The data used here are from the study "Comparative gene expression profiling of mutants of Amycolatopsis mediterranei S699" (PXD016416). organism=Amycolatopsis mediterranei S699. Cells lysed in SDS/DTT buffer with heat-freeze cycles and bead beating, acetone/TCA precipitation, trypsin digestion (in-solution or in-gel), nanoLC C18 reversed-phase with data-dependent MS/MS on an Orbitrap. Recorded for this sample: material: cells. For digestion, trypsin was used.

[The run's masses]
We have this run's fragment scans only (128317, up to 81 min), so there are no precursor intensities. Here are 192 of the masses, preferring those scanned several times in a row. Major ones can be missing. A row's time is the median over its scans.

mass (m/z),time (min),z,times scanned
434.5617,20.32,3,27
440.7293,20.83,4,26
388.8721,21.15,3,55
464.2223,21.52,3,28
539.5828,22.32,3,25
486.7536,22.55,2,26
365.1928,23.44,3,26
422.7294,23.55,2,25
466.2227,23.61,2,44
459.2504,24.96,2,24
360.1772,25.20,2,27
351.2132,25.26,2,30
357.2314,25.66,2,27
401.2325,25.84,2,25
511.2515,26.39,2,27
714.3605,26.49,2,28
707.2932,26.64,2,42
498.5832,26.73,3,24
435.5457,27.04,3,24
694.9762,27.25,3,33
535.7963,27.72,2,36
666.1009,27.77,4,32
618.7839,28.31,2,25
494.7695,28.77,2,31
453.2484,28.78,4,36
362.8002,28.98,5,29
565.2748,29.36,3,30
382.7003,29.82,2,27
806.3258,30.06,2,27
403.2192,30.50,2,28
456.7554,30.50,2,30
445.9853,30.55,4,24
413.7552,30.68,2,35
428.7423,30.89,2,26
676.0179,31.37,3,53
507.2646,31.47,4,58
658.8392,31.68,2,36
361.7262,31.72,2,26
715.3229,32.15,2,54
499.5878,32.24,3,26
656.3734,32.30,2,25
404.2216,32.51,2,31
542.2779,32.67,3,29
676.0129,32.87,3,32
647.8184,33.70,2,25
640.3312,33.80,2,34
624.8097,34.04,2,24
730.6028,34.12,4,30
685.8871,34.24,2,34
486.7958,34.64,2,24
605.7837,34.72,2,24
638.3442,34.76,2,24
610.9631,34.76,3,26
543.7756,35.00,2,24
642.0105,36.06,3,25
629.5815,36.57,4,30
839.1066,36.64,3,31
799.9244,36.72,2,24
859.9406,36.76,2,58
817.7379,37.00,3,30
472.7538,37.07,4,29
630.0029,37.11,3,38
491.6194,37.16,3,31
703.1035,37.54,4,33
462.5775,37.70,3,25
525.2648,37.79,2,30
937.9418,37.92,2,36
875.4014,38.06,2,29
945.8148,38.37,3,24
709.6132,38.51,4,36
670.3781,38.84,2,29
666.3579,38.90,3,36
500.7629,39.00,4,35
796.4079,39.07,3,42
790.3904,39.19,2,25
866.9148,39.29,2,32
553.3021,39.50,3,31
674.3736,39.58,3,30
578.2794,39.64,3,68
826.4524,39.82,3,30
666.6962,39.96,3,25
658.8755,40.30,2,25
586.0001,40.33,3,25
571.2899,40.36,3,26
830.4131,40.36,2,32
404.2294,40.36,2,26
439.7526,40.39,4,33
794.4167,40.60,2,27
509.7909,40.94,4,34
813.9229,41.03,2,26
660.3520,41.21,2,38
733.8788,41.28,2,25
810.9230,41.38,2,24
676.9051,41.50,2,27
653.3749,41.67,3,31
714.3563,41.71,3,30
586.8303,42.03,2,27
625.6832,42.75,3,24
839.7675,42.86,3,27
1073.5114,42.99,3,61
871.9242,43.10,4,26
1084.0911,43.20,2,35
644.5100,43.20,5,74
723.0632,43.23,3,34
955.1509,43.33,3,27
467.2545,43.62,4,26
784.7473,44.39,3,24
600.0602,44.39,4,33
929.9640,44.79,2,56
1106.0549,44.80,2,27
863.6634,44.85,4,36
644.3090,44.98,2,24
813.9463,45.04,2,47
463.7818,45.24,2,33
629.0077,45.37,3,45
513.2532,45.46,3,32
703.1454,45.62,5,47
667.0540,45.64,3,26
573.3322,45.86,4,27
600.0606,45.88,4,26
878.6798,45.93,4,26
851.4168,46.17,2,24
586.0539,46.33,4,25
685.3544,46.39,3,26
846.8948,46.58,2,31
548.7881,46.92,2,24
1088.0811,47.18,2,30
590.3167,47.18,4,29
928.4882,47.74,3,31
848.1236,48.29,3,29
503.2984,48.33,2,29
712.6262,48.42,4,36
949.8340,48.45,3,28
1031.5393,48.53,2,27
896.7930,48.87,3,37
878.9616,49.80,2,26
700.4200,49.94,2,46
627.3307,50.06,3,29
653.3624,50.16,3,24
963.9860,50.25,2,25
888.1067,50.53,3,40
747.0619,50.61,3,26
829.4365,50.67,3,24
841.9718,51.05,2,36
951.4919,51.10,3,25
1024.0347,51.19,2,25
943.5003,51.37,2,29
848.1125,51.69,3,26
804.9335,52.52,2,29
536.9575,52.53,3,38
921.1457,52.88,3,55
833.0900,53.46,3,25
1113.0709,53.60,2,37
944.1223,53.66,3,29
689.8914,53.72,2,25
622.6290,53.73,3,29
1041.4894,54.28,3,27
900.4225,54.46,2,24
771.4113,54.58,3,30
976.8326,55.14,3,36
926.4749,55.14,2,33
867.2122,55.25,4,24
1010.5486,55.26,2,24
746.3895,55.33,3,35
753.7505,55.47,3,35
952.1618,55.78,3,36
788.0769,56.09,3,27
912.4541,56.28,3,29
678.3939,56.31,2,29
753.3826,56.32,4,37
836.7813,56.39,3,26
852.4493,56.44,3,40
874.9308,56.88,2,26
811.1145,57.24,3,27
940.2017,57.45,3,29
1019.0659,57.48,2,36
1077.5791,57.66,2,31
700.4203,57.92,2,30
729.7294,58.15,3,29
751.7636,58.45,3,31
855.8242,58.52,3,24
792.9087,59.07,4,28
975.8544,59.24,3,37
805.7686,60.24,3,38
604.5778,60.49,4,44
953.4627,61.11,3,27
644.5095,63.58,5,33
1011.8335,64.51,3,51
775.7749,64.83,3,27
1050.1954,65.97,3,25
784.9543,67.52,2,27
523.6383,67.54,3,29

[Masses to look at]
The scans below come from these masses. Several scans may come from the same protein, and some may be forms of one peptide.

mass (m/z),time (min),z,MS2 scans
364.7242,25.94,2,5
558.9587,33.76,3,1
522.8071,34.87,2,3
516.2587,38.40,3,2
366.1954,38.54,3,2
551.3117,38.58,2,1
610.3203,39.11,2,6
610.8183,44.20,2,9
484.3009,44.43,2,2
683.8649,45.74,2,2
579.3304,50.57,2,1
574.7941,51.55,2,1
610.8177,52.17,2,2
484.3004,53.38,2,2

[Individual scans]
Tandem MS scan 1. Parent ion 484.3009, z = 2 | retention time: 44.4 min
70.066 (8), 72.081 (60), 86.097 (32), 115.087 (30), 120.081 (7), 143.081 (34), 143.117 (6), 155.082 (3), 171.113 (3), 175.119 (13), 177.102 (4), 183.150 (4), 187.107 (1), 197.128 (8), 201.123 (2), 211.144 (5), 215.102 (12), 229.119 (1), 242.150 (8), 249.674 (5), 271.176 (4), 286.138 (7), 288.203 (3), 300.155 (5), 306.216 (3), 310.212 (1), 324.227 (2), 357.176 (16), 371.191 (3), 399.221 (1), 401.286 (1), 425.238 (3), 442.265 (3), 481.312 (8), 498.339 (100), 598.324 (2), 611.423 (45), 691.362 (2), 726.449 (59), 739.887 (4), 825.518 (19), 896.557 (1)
Peptide: AAVDIPILR - 0.99
Interpreted peaks: {"y1": 175.119, "y2": 288.203, "y3": 401.286, "y4": 498.339, "y4 2+": 249.674, "y5": 611.423, "y5 2+": 306.216, "y6": 726.449, "y7": 825.518, "y8": 896.557, "b2": 143.081, "b3": 242.150, "b4": 357.176, "y2-NH3": 271.176, "y4-NH3": 481.312, "a2": 115.087, "internal AV-CO": 143.117, "internal AV": 171.113, "internal IP-CO": 183.150, "internal VD-CO": 187.107, "internal DI-CO": 201.123, "internal IP": 211.144, "internal VD": 215.102, "internal DI": 229.119, "internal AVD": 286.138, "internal IPI": 324.227, "internal AVDI": 399.221, "internal VDIP": 425.238, "immonium P": 70.066, "immonium V": 72.081, "immonium L/I": 86.097}

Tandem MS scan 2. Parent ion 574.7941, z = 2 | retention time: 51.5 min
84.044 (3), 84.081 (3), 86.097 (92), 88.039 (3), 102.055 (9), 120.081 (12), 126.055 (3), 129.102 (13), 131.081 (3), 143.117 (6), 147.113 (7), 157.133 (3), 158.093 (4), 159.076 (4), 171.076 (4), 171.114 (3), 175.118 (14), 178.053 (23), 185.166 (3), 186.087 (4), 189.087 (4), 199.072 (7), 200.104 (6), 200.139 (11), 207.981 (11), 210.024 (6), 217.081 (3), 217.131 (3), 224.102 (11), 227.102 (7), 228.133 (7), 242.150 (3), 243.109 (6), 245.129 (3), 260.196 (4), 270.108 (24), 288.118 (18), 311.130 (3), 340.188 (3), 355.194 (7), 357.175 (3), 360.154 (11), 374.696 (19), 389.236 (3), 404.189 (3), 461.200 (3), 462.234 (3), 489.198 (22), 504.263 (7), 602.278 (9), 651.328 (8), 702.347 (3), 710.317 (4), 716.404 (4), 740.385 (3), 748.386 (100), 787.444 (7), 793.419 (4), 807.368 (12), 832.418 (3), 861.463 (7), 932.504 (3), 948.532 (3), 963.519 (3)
Peptide: ESALPFDELK - 0.99
Interpreted peaks: {"y1": 147.113, "y2": 260.196, "y3": 389.236, "y4": 504.263, "y5": 651.328, "y6": 748.386, "y6 2+": 374.696, "y7": 861.463, "y8": 932.504, "b2": 217.081, "b3": 288.118, "y1-H2O": 129.102, "b2-H2O": 199.072, "b3-H2O": 270.108, "a1": 102.055, "a2": 189.087, "internal SA-CO": 131.081, "internal SA": 159.076, "internal PF-CO": 217.131, "internal PF": 245.129, "internal PFD": 360.154, "internal PFDE": 489.198, "internal PFDEL": 602.278, "immonium E-H2O": 84.044, "immonium K-NH3": 84.081, "immonium L/I": 86.097, "immonium D": 88.039, "immonium F": 120.081}

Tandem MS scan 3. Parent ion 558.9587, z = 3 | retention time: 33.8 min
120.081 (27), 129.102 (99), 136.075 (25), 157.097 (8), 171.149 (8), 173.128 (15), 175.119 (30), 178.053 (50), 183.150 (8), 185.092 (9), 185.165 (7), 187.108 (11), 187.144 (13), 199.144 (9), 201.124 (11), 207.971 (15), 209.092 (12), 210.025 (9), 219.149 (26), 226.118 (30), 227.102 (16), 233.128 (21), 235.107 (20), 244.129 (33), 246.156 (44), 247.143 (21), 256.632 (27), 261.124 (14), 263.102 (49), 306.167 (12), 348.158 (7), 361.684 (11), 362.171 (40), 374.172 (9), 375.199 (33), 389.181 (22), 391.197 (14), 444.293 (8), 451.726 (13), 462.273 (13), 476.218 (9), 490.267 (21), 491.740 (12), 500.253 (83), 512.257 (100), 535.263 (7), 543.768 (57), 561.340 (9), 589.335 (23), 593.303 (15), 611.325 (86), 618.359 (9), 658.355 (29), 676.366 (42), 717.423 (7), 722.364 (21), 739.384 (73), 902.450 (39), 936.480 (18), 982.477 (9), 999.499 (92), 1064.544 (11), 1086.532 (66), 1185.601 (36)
Peptide: KDFVVSPYQVHEAR - 0.99
Interpreted peaks: {"y1": 175.119, "y2": 246.156, "y3": 375.199, "y4": 512.257, "y4 2+": 256.632, "y5": 611.325, "y5 2+": 306.167, "y6": 739.384, "y7": 902.450, "y7 2+": 451.726, "y8": 999.499, "y8 2+": 500.253, "y9": 1086.532, "y9 2+": 543.768, "y10": 1185.601, "y10 2+": 593.303, "b2": 244.129, "b3": 391.197, "b4": 490.267, "b5": 589.335, "b6": 676.366, "b8": 936.480, "b9": 1064.544, "y6-NH3": 722.364, "y6-NH3 2+": 361.684, "y8-NH3": 982.477, "y8-NH3 2+": 491.740, "b2-H2O": 226.118, "b2-NH3": 227.102, "b3-NH3": 374.172, "b6-H2O": 658.355, "a4": 462.273, "a5": 561.340, "internal SP-CO": 157.097, "internal VV-CO": 171.149, "internal SP": 185.092, "internal VS": 187.108, "internal VV": 199.144, "internal FV-CO": 219.149, "internal PY-CO": 233.128, "internal DF-CO": 235.107, "internal FV": 247.143, "internal PY": 261.124, "internal DF": 263.102, "internal DFV": 362.171, "internal PYQ": 389.181, "immonium F": 120.081, "immonium Y": 136.075}

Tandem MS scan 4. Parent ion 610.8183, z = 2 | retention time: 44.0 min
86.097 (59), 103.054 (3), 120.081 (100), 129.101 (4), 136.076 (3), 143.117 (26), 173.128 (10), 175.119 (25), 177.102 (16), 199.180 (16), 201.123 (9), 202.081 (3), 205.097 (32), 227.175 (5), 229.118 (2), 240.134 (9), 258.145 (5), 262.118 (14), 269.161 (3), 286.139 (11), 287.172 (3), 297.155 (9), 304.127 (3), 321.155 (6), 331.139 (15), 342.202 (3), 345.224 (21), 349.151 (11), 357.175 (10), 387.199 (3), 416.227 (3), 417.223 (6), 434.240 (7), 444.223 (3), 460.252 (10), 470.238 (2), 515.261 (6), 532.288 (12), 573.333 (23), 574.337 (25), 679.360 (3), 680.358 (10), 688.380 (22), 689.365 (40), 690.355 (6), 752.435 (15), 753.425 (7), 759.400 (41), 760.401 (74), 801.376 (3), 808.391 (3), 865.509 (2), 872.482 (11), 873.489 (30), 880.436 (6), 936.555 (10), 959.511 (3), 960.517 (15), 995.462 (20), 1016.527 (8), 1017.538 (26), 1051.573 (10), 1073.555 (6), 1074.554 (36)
Peptide: FGGSLADLDAVR - 0.99
Interpreted peaks: {"y1": 175.119, "y3": 345.224, "y4": 460.252, "y5": 573.333, "y7": 759.400, "y8": 872.482, "y9": 959.511, "y10": 1016.527, "y11": 1073.555, "b2": 205.097, "b3": 262.118, "b4": 349.151, "b4-H2O": 331.139, "b5-H2O": 444.223, "b6-H2O": 515.261, "a2": 177.102, "a4": 321.155, "internal SL-CO": 173.128, "internal SL": 201.123, "internal GGS": 202.081, "internal DL": 229.118, "internal GSL-H2O": 240.134, "internal GSL": 258.145, "internal DAV": 286.139, "immonium L/I": 86.097, "immonium F": 120.081}

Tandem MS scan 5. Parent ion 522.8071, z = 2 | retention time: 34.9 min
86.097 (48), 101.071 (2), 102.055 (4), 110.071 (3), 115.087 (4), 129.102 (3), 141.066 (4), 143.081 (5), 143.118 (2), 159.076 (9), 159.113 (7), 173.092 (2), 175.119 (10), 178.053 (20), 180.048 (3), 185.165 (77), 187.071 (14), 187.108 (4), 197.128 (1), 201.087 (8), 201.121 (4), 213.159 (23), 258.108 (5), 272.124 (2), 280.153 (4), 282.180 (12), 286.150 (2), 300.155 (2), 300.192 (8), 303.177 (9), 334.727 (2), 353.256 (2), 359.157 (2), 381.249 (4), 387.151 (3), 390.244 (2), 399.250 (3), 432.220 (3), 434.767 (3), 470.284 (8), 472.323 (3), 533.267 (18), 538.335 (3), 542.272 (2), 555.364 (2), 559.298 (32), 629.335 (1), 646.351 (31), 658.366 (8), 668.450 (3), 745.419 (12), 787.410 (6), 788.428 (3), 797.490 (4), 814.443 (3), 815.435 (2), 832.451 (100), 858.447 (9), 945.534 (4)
Peptide: VISVLTEQR - 0.99
Interpreted peaks: {"y1": 175.119, "y2": 303.177, "y3": 432.220, "y4": 533.267, "y5": 646.351, "y6": 745.419, "y7": 832.451, "y8": 945.534, "b2": 213.159, "b3": 300.192, "y2-NH3": 286.150, "y7-H2O": 814.443, "b3-H2O": 282.180, "b4-H2O": 381.249, "a2": 185.165, "internal SV-CO": 159.113, "internal SV": 187.108, "internal IS": 201.121, "internal EQ": 258.108, "internal TEQ": 359.157, "immonium L/I": 86.097, "immonium Q": 101.071, "immonium E": 102.055}

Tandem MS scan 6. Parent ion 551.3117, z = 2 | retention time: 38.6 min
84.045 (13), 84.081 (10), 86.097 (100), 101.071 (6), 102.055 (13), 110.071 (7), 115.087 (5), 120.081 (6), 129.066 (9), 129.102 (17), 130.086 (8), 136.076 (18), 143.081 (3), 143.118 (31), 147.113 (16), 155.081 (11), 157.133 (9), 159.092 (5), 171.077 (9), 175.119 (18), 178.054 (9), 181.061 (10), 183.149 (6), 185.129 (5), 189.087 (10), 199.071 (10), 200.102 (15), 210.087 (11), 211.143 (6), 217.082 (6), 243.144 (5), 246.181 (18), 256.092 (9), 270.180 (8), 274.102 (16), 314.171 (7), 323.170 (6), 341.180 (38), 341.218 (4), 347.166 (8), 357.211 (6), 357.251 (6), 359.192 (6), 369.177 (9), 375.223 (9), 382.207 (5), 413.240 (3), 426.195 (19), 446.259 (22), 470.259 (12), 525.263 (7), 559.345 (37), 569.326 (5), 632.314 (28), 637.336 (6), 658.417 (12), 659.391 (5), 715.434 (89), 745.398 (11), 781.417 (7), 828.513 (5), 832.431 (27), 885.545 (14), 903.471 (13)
Peptide: ESGIGVIAEVK - 0.99
Interpreted peaks: {"y1": 147.113, "y2": 246.181, "y3": 375.223, "y4": 446.259, "y5": 559.345, "y6": 658.417, "y7": 715.434, "y8": 828.513, "y9": 885.545, "b2": 217.082, "b3": 274.102, "y1-H2O": 129.102, "y1-NH3": 130.086, "y3-H2O": 357.211, "b2-H2O": 199.071, "b3-H2O": 256.092, "b4-H2O": 369.177, "b5-H2O": 426.195, "b6-H2O": 525.263, "a1": 102.055, "a2": 189.087, "internal IA-CO": 157.133, "internal IA": 185.129, "internal IGV": 270.180, "internal IAE": 314.171, "internal GVIA": 341.218, "internal VIAE": 413.240, "immonium E-H2O": 84.045, "immonium K-NH3": 84.081, "immonium L/I": 86.097}
Looks chimeric with: AGAASLWVGDR [z=2] - b2 129.066, y1 175.119, b3 200.102, y3 347.166, y5 632.314, y6 745.398, y7 832.431, y8 903.471

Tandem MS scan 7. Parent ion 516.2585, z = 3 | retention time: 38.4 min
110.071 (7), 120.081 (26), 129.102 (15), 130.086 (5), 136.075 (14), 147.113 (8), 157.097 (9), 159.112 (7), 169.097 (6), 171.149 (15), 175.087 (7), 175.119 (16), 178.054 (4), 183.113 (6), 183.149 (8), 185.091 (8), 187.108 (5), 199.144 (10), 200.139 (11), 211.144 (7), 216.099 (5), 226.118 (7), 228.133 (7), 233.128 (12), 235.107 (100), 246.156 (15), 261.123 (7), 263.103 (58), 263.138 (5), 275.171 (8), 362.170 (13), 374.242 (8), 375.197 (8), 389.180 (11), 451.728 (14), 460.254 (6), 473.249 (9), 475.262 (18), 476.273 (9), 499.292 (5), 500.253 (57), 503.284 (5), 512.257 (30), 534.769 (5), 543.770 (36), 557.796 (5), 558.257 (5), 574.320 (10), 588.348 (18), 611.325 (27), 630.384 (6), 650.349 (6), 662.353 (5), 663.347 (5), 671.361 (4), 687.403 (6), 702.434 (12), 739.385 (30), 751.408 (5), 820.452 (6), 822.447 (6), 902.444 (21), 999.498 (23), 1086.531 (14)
Relative to scan 3, the neutral mass is about 128.10 Da lighter. Recurring here: that scan's y5, y6, y7, y7 2+, y8, y8 2+, y9 and y9 2+. Shifted by that mass: that scan's b3 to 263.103 (b2 here), b4 to 362.170 (b3 here).
Peptide: DFVVSPYQVHEAR - 0.99
Interpreted peaks: {"y1": 175.119, "y2": 246.156, "y3": 375.197, "y4": 512.257, "y5": 611.325, "y6": 739.385, "y7": 902.444, "y7 2+": 451.728, "y8": 999.498, "y8 2+": 500.253, "y9": 1086.531, "y9 2+": 543.770, "b2": 263.103, "b3": 362.170, "y9-H2O 2+": 534.769, "a2": 235.107, "internal SP-CO": 157.097, "internal VS-CO": 159.112, "internal VS-H2O": 169.097, "internal VV-CO": 171.149, "internal SP": 185.091, "internal VS": 187.108, "internal VV": 199.144, "internal QV-CO": 200.139, "internal QV": 228.133, "internal PY-CO": 233.128, "internal PY": 261.123, "internal PYQ": 389.180, "immonium H": 110.071, "immonium F": 120.081, "immonium Y": 136.075}

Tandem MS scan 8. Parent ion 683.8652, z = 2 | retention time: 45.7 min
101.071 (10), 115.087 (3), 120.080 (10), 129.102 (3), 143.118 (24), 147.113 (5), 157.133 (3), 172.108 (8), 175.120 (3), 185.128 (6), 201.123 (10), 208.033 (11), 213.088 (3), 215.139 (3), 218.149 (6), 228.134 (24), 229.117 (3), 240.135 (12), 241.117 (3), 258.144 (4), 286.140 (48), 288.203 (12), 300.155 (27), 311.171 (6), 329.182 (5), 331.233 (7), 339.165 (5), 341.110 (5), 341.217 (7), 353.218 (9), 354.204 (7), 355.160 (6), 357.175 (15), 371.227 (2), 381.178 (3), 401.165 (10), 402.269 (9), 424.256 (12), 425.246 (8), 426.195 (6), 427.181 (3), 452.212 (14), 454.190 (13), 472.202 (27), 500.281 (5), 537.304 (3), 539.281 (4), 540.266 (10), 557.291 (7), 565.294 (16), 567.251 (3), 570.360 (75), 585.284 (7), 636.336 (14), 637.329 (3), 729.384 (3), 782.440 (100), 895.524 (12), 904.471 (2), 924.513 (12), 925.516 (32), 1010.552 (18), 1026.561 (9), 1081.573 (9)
Peptide: GDLADIPDPAALAK - 0.99
Interpreted peaks: {"y1": 147.113, "y2": 218.149, "y3": 331.233, "y4": 402.269, "y6": 570.360, "y8": 782.440, "y9": 895.524, "y10": 1010.552, "b3": 286.140, "b4": 357.175, "b5": 472.202, "b6": 585.284, "y1-H2O": 129.102, "y2-NH3": 201.123, "b4-H2O": 339.165, "b5-H2O": 454.190, "a3": 258.144, "a4": 329.182, "a6": 557.291, "internal LA-CO": 157.133, "internal LA": 185.128, "internal PD": 213.088, "internal DL": 229.117, "internal PAA": 240.135, "internal DLA": 300.155, "internal PAAL": 353.218, "internal DPAA": 355.160, "internal PDPA": 381.178, "internal PAALA": 424.256, "internal PDPAA": 452.212, "internal PDPAAL": 565.294}

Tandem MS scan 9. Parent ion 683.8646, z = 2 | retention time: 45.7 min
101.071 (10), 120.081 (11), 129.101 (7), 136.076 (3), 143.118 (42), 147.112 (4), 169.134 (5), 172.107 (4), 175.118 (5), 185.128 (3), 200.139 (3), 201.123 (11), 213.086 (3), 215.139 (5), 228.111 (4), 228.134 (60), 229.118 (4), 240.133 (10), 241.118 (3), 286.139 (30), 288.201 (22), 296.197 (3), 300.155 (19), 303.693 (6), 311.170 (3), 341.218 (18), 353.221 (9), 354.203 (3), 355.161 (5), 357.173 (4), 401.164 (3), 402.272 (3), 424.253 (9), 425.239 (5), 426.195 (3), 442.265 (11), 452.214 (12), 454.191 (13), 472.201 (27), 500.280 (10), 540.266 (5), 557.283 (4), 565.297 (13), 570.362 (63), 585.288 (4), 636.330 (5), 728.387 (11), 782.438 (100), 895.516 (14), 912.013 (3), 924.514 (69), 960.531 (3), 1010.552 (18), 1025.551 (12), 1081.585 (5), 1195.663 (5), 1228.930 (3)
The same precursor as scan 8 and at about the same time. The peaks in common include scan 8's b5, b6, y1, y4, y6, y8, y9 and y10.
Peptide: GDLADIPDPAALAK - 0.99
Interpreted peaks: {"y1": 147.112, "y4": 402.272, "y6": 570.362, "y8": 782.438, "y9": 895.516, "y10": 1010.552, "y11": 1081.585, "b3": 286.139, "b4": 357.173, "b5": 472.201, "b6": 585.288, "y1-H2O": 129.101, "y2-H2O": 200.139, "y2-NH3": 201.123, "b5-H2O": 454.191, "internal PAA": 240.133, "internal DLA": 300.155, "internal DPAA": 355.161, "internal PAALA": 424.253, "internal PDPAA": 452.214, "internal PDPAAL": 565.297}

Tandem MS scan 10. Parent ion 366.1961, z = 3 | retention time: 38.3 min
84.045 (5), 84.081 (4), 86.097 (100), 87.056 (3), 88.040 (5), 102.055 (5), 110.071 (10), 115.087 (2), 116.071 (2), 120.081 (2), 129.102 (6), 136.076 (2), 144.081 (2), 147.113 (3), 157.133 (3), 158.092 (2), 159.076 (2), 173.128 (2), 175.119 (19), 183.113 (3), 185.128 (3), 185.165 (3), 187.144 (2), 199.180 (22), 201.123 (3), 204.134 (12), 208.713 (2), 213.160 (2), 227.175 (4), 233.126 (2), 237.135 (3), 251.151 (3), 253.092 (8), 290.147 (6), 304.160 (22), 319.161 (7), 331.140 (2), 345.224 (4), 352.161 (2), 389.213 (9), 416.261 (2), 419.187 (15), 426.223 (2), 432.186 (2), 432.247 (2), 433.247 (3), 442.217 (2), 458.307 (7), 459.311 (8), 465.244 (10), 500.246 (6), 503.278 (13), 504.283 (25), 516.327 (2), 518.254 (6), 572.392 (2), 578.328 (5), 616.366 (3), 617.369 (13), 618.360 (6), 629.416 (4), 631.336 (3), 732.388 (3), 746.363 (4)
Peptide: NLHTLEVDR - 0.95
Interpreted peaks: {"y1": 175.119, "y2": 290.147, "y3": 389.213, "y4": 518.254, "y5": 631.336, "y6": 732.388, "y1-NH3": 158.092, "y4-H2O": 500.246, "y7-H2O 2+": 426.223, "a1": 87.056, "immonium E-H2O": 84.045, "immonium L/I": 86.097, "immonium D": 88.040, "immonium E": 102.055, "immonium H": 110.071}
Looks chimeric with: LVHDLVDER [z=3] - b2 213.160, y2 304.160, y3 419.187, b4 465.244, b5 578.328, y6 746.363

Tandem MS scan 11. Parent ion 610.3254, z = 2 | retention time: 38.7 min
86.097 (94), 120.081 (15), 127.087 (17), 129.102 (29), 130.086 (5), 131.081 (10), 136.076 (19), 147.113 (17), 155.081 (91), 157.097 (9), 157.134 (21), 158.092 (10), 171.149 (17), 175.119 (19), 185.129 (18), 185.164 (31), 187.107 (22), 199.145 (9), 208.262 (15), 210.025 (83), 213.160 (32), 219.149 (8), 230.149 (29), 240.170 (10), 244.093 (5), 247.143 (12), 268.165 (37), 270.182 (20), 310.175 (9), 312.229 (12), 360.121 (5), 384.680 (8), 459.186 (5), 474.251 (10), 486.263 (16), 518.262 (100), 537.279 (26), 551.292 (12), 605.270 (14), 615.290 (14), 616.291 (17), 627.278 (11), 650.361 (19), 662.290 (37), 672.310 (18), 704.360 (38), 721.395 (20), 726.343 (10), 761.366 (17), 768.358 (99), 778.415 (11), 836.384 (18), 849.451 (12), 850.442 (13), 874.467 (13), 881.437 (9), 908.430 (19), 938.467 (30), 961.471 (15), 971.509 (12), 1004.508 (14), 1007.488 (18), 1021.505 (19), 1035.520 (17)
Peptide: LAPGLPM(+15.99)DVYK - 0.85
Interpreted peaks: {"y1": 147.113, "y2": 310.175, "y6": 768.358, "y6 2+": 384.680, "y7": 881.437, "y8": 938.467, "y9": 1035.520, "y9 2+": 518.262, "b2": 185.129, "y1-H2O": 129.102, "y1-NH3": 130.086, "y6-CH4SO": 704.360, "y8-CH4SO": 874.467, "y9-CH4SO 2+": 486.263, "a2": 157.134, "internal PGL": 268.165, "internal PM(+15.99)D": 360.121, "internal PGLPM(+15.99)D": 627.278, "immonium L/I": 86.097, "immonium Y": 136.076}

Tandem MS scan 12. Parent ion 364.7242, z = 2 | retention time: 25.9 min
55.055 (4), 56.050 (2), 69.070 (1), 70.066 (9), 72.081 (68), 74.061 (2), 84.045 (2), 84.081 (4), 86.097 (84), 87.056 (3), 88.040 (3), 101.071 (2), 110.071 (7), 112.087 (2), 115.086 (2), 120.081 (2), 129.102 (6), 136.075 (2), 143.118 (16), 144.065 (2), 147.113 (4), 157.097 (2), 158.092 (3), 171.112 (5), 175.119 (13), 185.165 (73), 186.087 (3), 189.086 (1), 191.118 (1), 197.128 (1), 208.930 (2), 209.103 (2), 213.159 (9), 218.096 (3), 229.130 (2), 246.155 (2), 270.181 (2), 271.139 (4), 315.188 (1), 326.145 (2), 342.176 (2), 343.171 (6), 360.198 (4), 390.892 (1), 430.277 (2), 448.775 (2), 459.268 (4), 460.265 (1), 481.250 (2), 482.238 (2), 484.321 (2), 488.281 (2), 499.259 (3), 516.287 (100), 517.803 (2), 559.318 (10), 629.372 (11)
Peptide: VIGVNAR - 0.99
Interpreted peaks: {"y1": 175.119, "y2": 246.155, "y3": 360.198, "y4": 459.268, "y5": 516.287, "y6": 629.372, "y6 2+": 315.188, "b2": 213.159, "b3": 270.181, "y1-NH3": 158.092, "y2-NH3": 229.130, "y3-NH3": 343.171, "y5-NH3": 499.259, "a2": 185.165, "internal GV-CO": 129.102, "internal IG-CO": 143.118, "internal GV": 157.097, "internal IG": 171.112, "internal NA": 186.087, "internal GVN": 271.139, "internal GVNA": 342.176, "immonium V": 72.081, "immonium L/I": 86.097, "immonium N": 87.056, "immonium R-NH3": 112.087}

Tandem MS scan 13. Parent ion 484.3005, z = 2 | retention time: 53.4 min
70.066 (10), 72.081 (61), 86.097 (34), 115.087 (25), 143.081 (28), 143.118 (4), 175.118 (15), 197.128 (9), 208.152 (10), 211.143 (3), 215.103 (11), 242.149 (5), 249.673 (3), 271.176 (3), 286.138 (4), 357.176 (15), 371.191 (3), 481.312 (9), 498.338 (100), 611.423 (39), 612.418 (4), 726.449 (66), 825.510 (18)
The same precursor as scan 1, but 9 min later. The peaks in common include that scan's b3, b4, y1, y4, y4 2+, y5, y6 and y7.
Peptide: AAVDIPILR - 0.99
Interpreted peaks: {"y1": 175.118, "y4": 498.338, "y4 2+": 249.673, "y5": 611.423, "y6": 726.449, "y7": 825.510, "b2": 143.081, "b3": 242.149, "b4": 357.176, "y2-NH3": 271.176, "y4-NH3": 481.312, "a2": 115.087, "internal IP": 211.143, "internal VD": 215.103, "internal AVD": 286.138, "immonium P": 70.066, "immonium V": 72.081, "immonium L/I": 86.097}

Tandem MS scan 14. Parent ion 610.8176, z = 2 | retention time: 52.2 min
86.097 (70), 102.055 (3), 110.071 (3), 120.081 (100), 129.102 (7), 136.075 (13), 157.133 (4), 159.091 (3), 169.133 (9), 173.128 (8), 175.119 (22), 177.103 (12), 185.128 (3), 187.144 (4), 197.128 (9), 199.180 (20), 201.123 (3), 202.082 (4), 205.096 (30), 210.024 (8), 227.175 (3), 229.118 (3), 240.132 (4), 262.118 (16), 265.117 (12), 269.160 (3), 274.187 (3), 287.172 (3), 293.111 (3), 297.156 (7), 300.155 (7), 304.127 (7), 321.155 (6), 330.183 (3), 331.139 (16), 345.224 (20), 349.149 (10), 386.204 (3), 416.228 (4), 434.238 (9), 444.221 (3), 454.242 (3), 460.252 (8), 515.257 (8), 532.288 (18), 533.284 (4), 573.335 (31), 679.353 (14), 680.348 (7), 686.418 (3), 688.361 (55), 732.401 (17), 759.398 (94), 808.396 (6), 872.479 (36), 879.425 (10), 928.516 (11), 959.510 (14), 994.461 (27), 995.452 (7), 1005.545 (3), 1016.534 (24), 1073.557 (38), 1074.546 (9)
The same precursor as scan 4, but 8 min later. The peaks in common include that scan's y3, y4, y5, y7, y8, y9, y10 and y11.
Peptide: FGGSLADLDAVR - 0.99
Interpreted peaks: {"y1": 175.119, "y2": 274.187, "y3": 345.224, "y4": 460.252, "y5": 573.335, "y6": 688.361, "y7": 759.398, "y8": 872.479, "y9": 959.510, "y10": 1016.534, "y11": 1073.557, "b2": 205.096, "b3": 262.118, "b4": 349.149, "b4-H2O": 331.139, "b5-H2O": 444.221, "b6-H2O": 515.257, "a2": 177.103, "a4": 321.155, "internal LA-CO": 157.133, "internal SL-CO": 173.128, "internal LA": 185.128, "internal SL": 201.123, "internal GGS": 202.082, "internal DL": 229.118, "internal LAD": 300.155, "immonium L/I": 86.097, "immonium F": 120.081}

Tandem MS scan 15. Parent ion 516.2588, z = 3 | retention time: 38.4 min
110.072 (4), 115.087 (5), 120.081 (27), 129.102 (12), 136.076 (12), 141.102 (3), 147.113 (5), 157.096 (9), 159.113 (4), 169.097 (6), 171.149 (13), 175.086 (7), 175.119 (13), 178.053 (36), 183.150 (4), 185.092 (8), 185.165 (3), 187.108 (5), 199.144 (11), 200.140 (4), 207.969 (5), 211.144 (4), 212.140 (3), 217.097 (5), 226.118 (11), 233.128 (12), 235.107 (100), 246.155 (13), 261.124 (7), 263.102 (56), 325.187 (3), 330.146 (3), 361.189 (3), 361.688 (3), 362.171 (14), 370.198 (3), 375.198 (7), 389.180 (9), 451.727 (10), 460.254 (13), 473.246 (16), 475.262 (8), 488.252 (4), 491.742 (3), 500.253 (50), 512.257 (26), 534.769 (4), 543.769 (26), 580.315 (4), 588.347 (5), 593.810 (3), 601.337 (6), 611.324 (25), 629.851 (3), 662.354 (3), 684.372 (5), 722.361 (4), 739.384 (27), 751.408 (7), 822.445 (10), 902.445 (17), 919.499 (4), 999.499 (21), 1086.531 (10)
Same precursor as scan 7 and at about the same time. Shared peaks include that scan's y5, y6, y7, y7 2+, y8, y8 2+, y9 and y9 2+.
Peptide: DFVVSPYQVHEAR - 0.99
Interpreted peaks: {"y1": 175.119, "y2": 246.155, "y3": 375.198, "y4": 512.257, "y5": 611.324, "y6": 739.384, "y6 2+": 370.198, "y7": 902.445, "y7 2+": 451.727, "y8": 999.499, "y8 2+": 500.253, "y9": 1086.531, "y9 2+": 543.769, "b2": 263.102, "b3": 362.171, "y6-NH3": 722.361, "y6-H2O 2+": 361.189, "y8-NH3 2+": 491.742, "y9-H2O 2+": 534.769, "a2": 235.107, "internal SP-CO": 157.096, "internal VS-CO": 159.113, "internal VS-H2O": 169.097, "internal VV-CO": 171.149, "internal SP": 185.092, "internal VS": 187.108, "internal VV": 199.144, "internal PY-CO": 233.128, "internal PY": 261.124, "internal PYQ": 389.180, "internal PYQV": 488.252, "immonium H": 110.072, "immonium F": 120.081, "immonium Y": 136.076}

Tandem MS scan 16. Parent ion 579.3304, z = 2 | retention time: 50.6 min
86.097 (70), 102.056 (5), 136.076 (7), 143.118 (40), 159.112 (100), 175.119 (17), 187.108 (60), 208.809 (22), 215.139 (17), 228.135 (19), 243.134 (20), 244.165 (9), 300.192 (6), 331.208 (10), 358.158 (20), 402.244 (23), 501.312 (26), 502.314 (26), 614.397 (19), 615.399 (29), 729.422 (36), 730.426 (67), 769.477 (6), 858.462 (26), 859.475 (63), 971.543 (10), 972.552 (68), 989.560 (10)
Peptide: SVLEDIVAGVR - 0.99
Interpreted peaks: {"y1": 175.119, "y3": 331.208, "y4": 402.244, "y5": 501.312, "y6": 614.397, "y7": 729.422, "y8": 858.462, "y9": 971.543, "b2": 187.108, "b3": 300.192, "a2": 159.112, "internal LE-CO": 215.139, "internal VAG": 228.135, "internal LE": 243.134, "internal LED": 358.158, "immonium L/I": 86.097, "immonium E": 102.056}

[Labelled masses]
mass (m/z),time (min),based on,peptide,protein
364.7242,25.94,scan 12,VIGVNAR,trpC
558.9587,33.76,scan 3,KDFVVSPYQVHEAR,trpC
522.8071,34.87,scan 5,VISVLTEQR,trpC
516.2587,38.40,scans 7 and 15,DFVVSPYQVHEAR,trpC
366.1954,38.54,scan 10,NLHTLEVDR,trpC
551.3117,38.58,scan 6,ESGIGVIAEVK,trpC
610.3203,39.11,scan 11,LAPGLPM(+15.99)DVYK,trpC
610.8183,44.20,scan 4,FGGSLADLDAVR,trpC
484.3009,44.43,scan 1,AAVDIPILR,trpC
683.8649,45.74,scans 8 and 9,GDLADIPDPAALAK,trpC
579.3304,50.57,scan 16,SVLEDIVAGVR,trpC
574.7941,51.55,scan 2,ESALPFDELK,trpC
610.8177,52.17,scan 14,FGGSLADLDAVR,trpC
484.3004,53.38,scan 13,AAVDIPILR,trpC

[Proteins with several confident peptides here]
- Scans 1, 2, 3, 4, 5, 6, 7, 8, 9, 10, 11, 12, 13, 14, 15 and 16: 12 peptides of Indole-3-glycerol phosphate synthase (trpC, A0A9R0NUH2). These scans cover residues 2-12, 19-28, 46-56, 63-76, 85-93, 95-129, 182-197 and 203-213 of its 269 residues.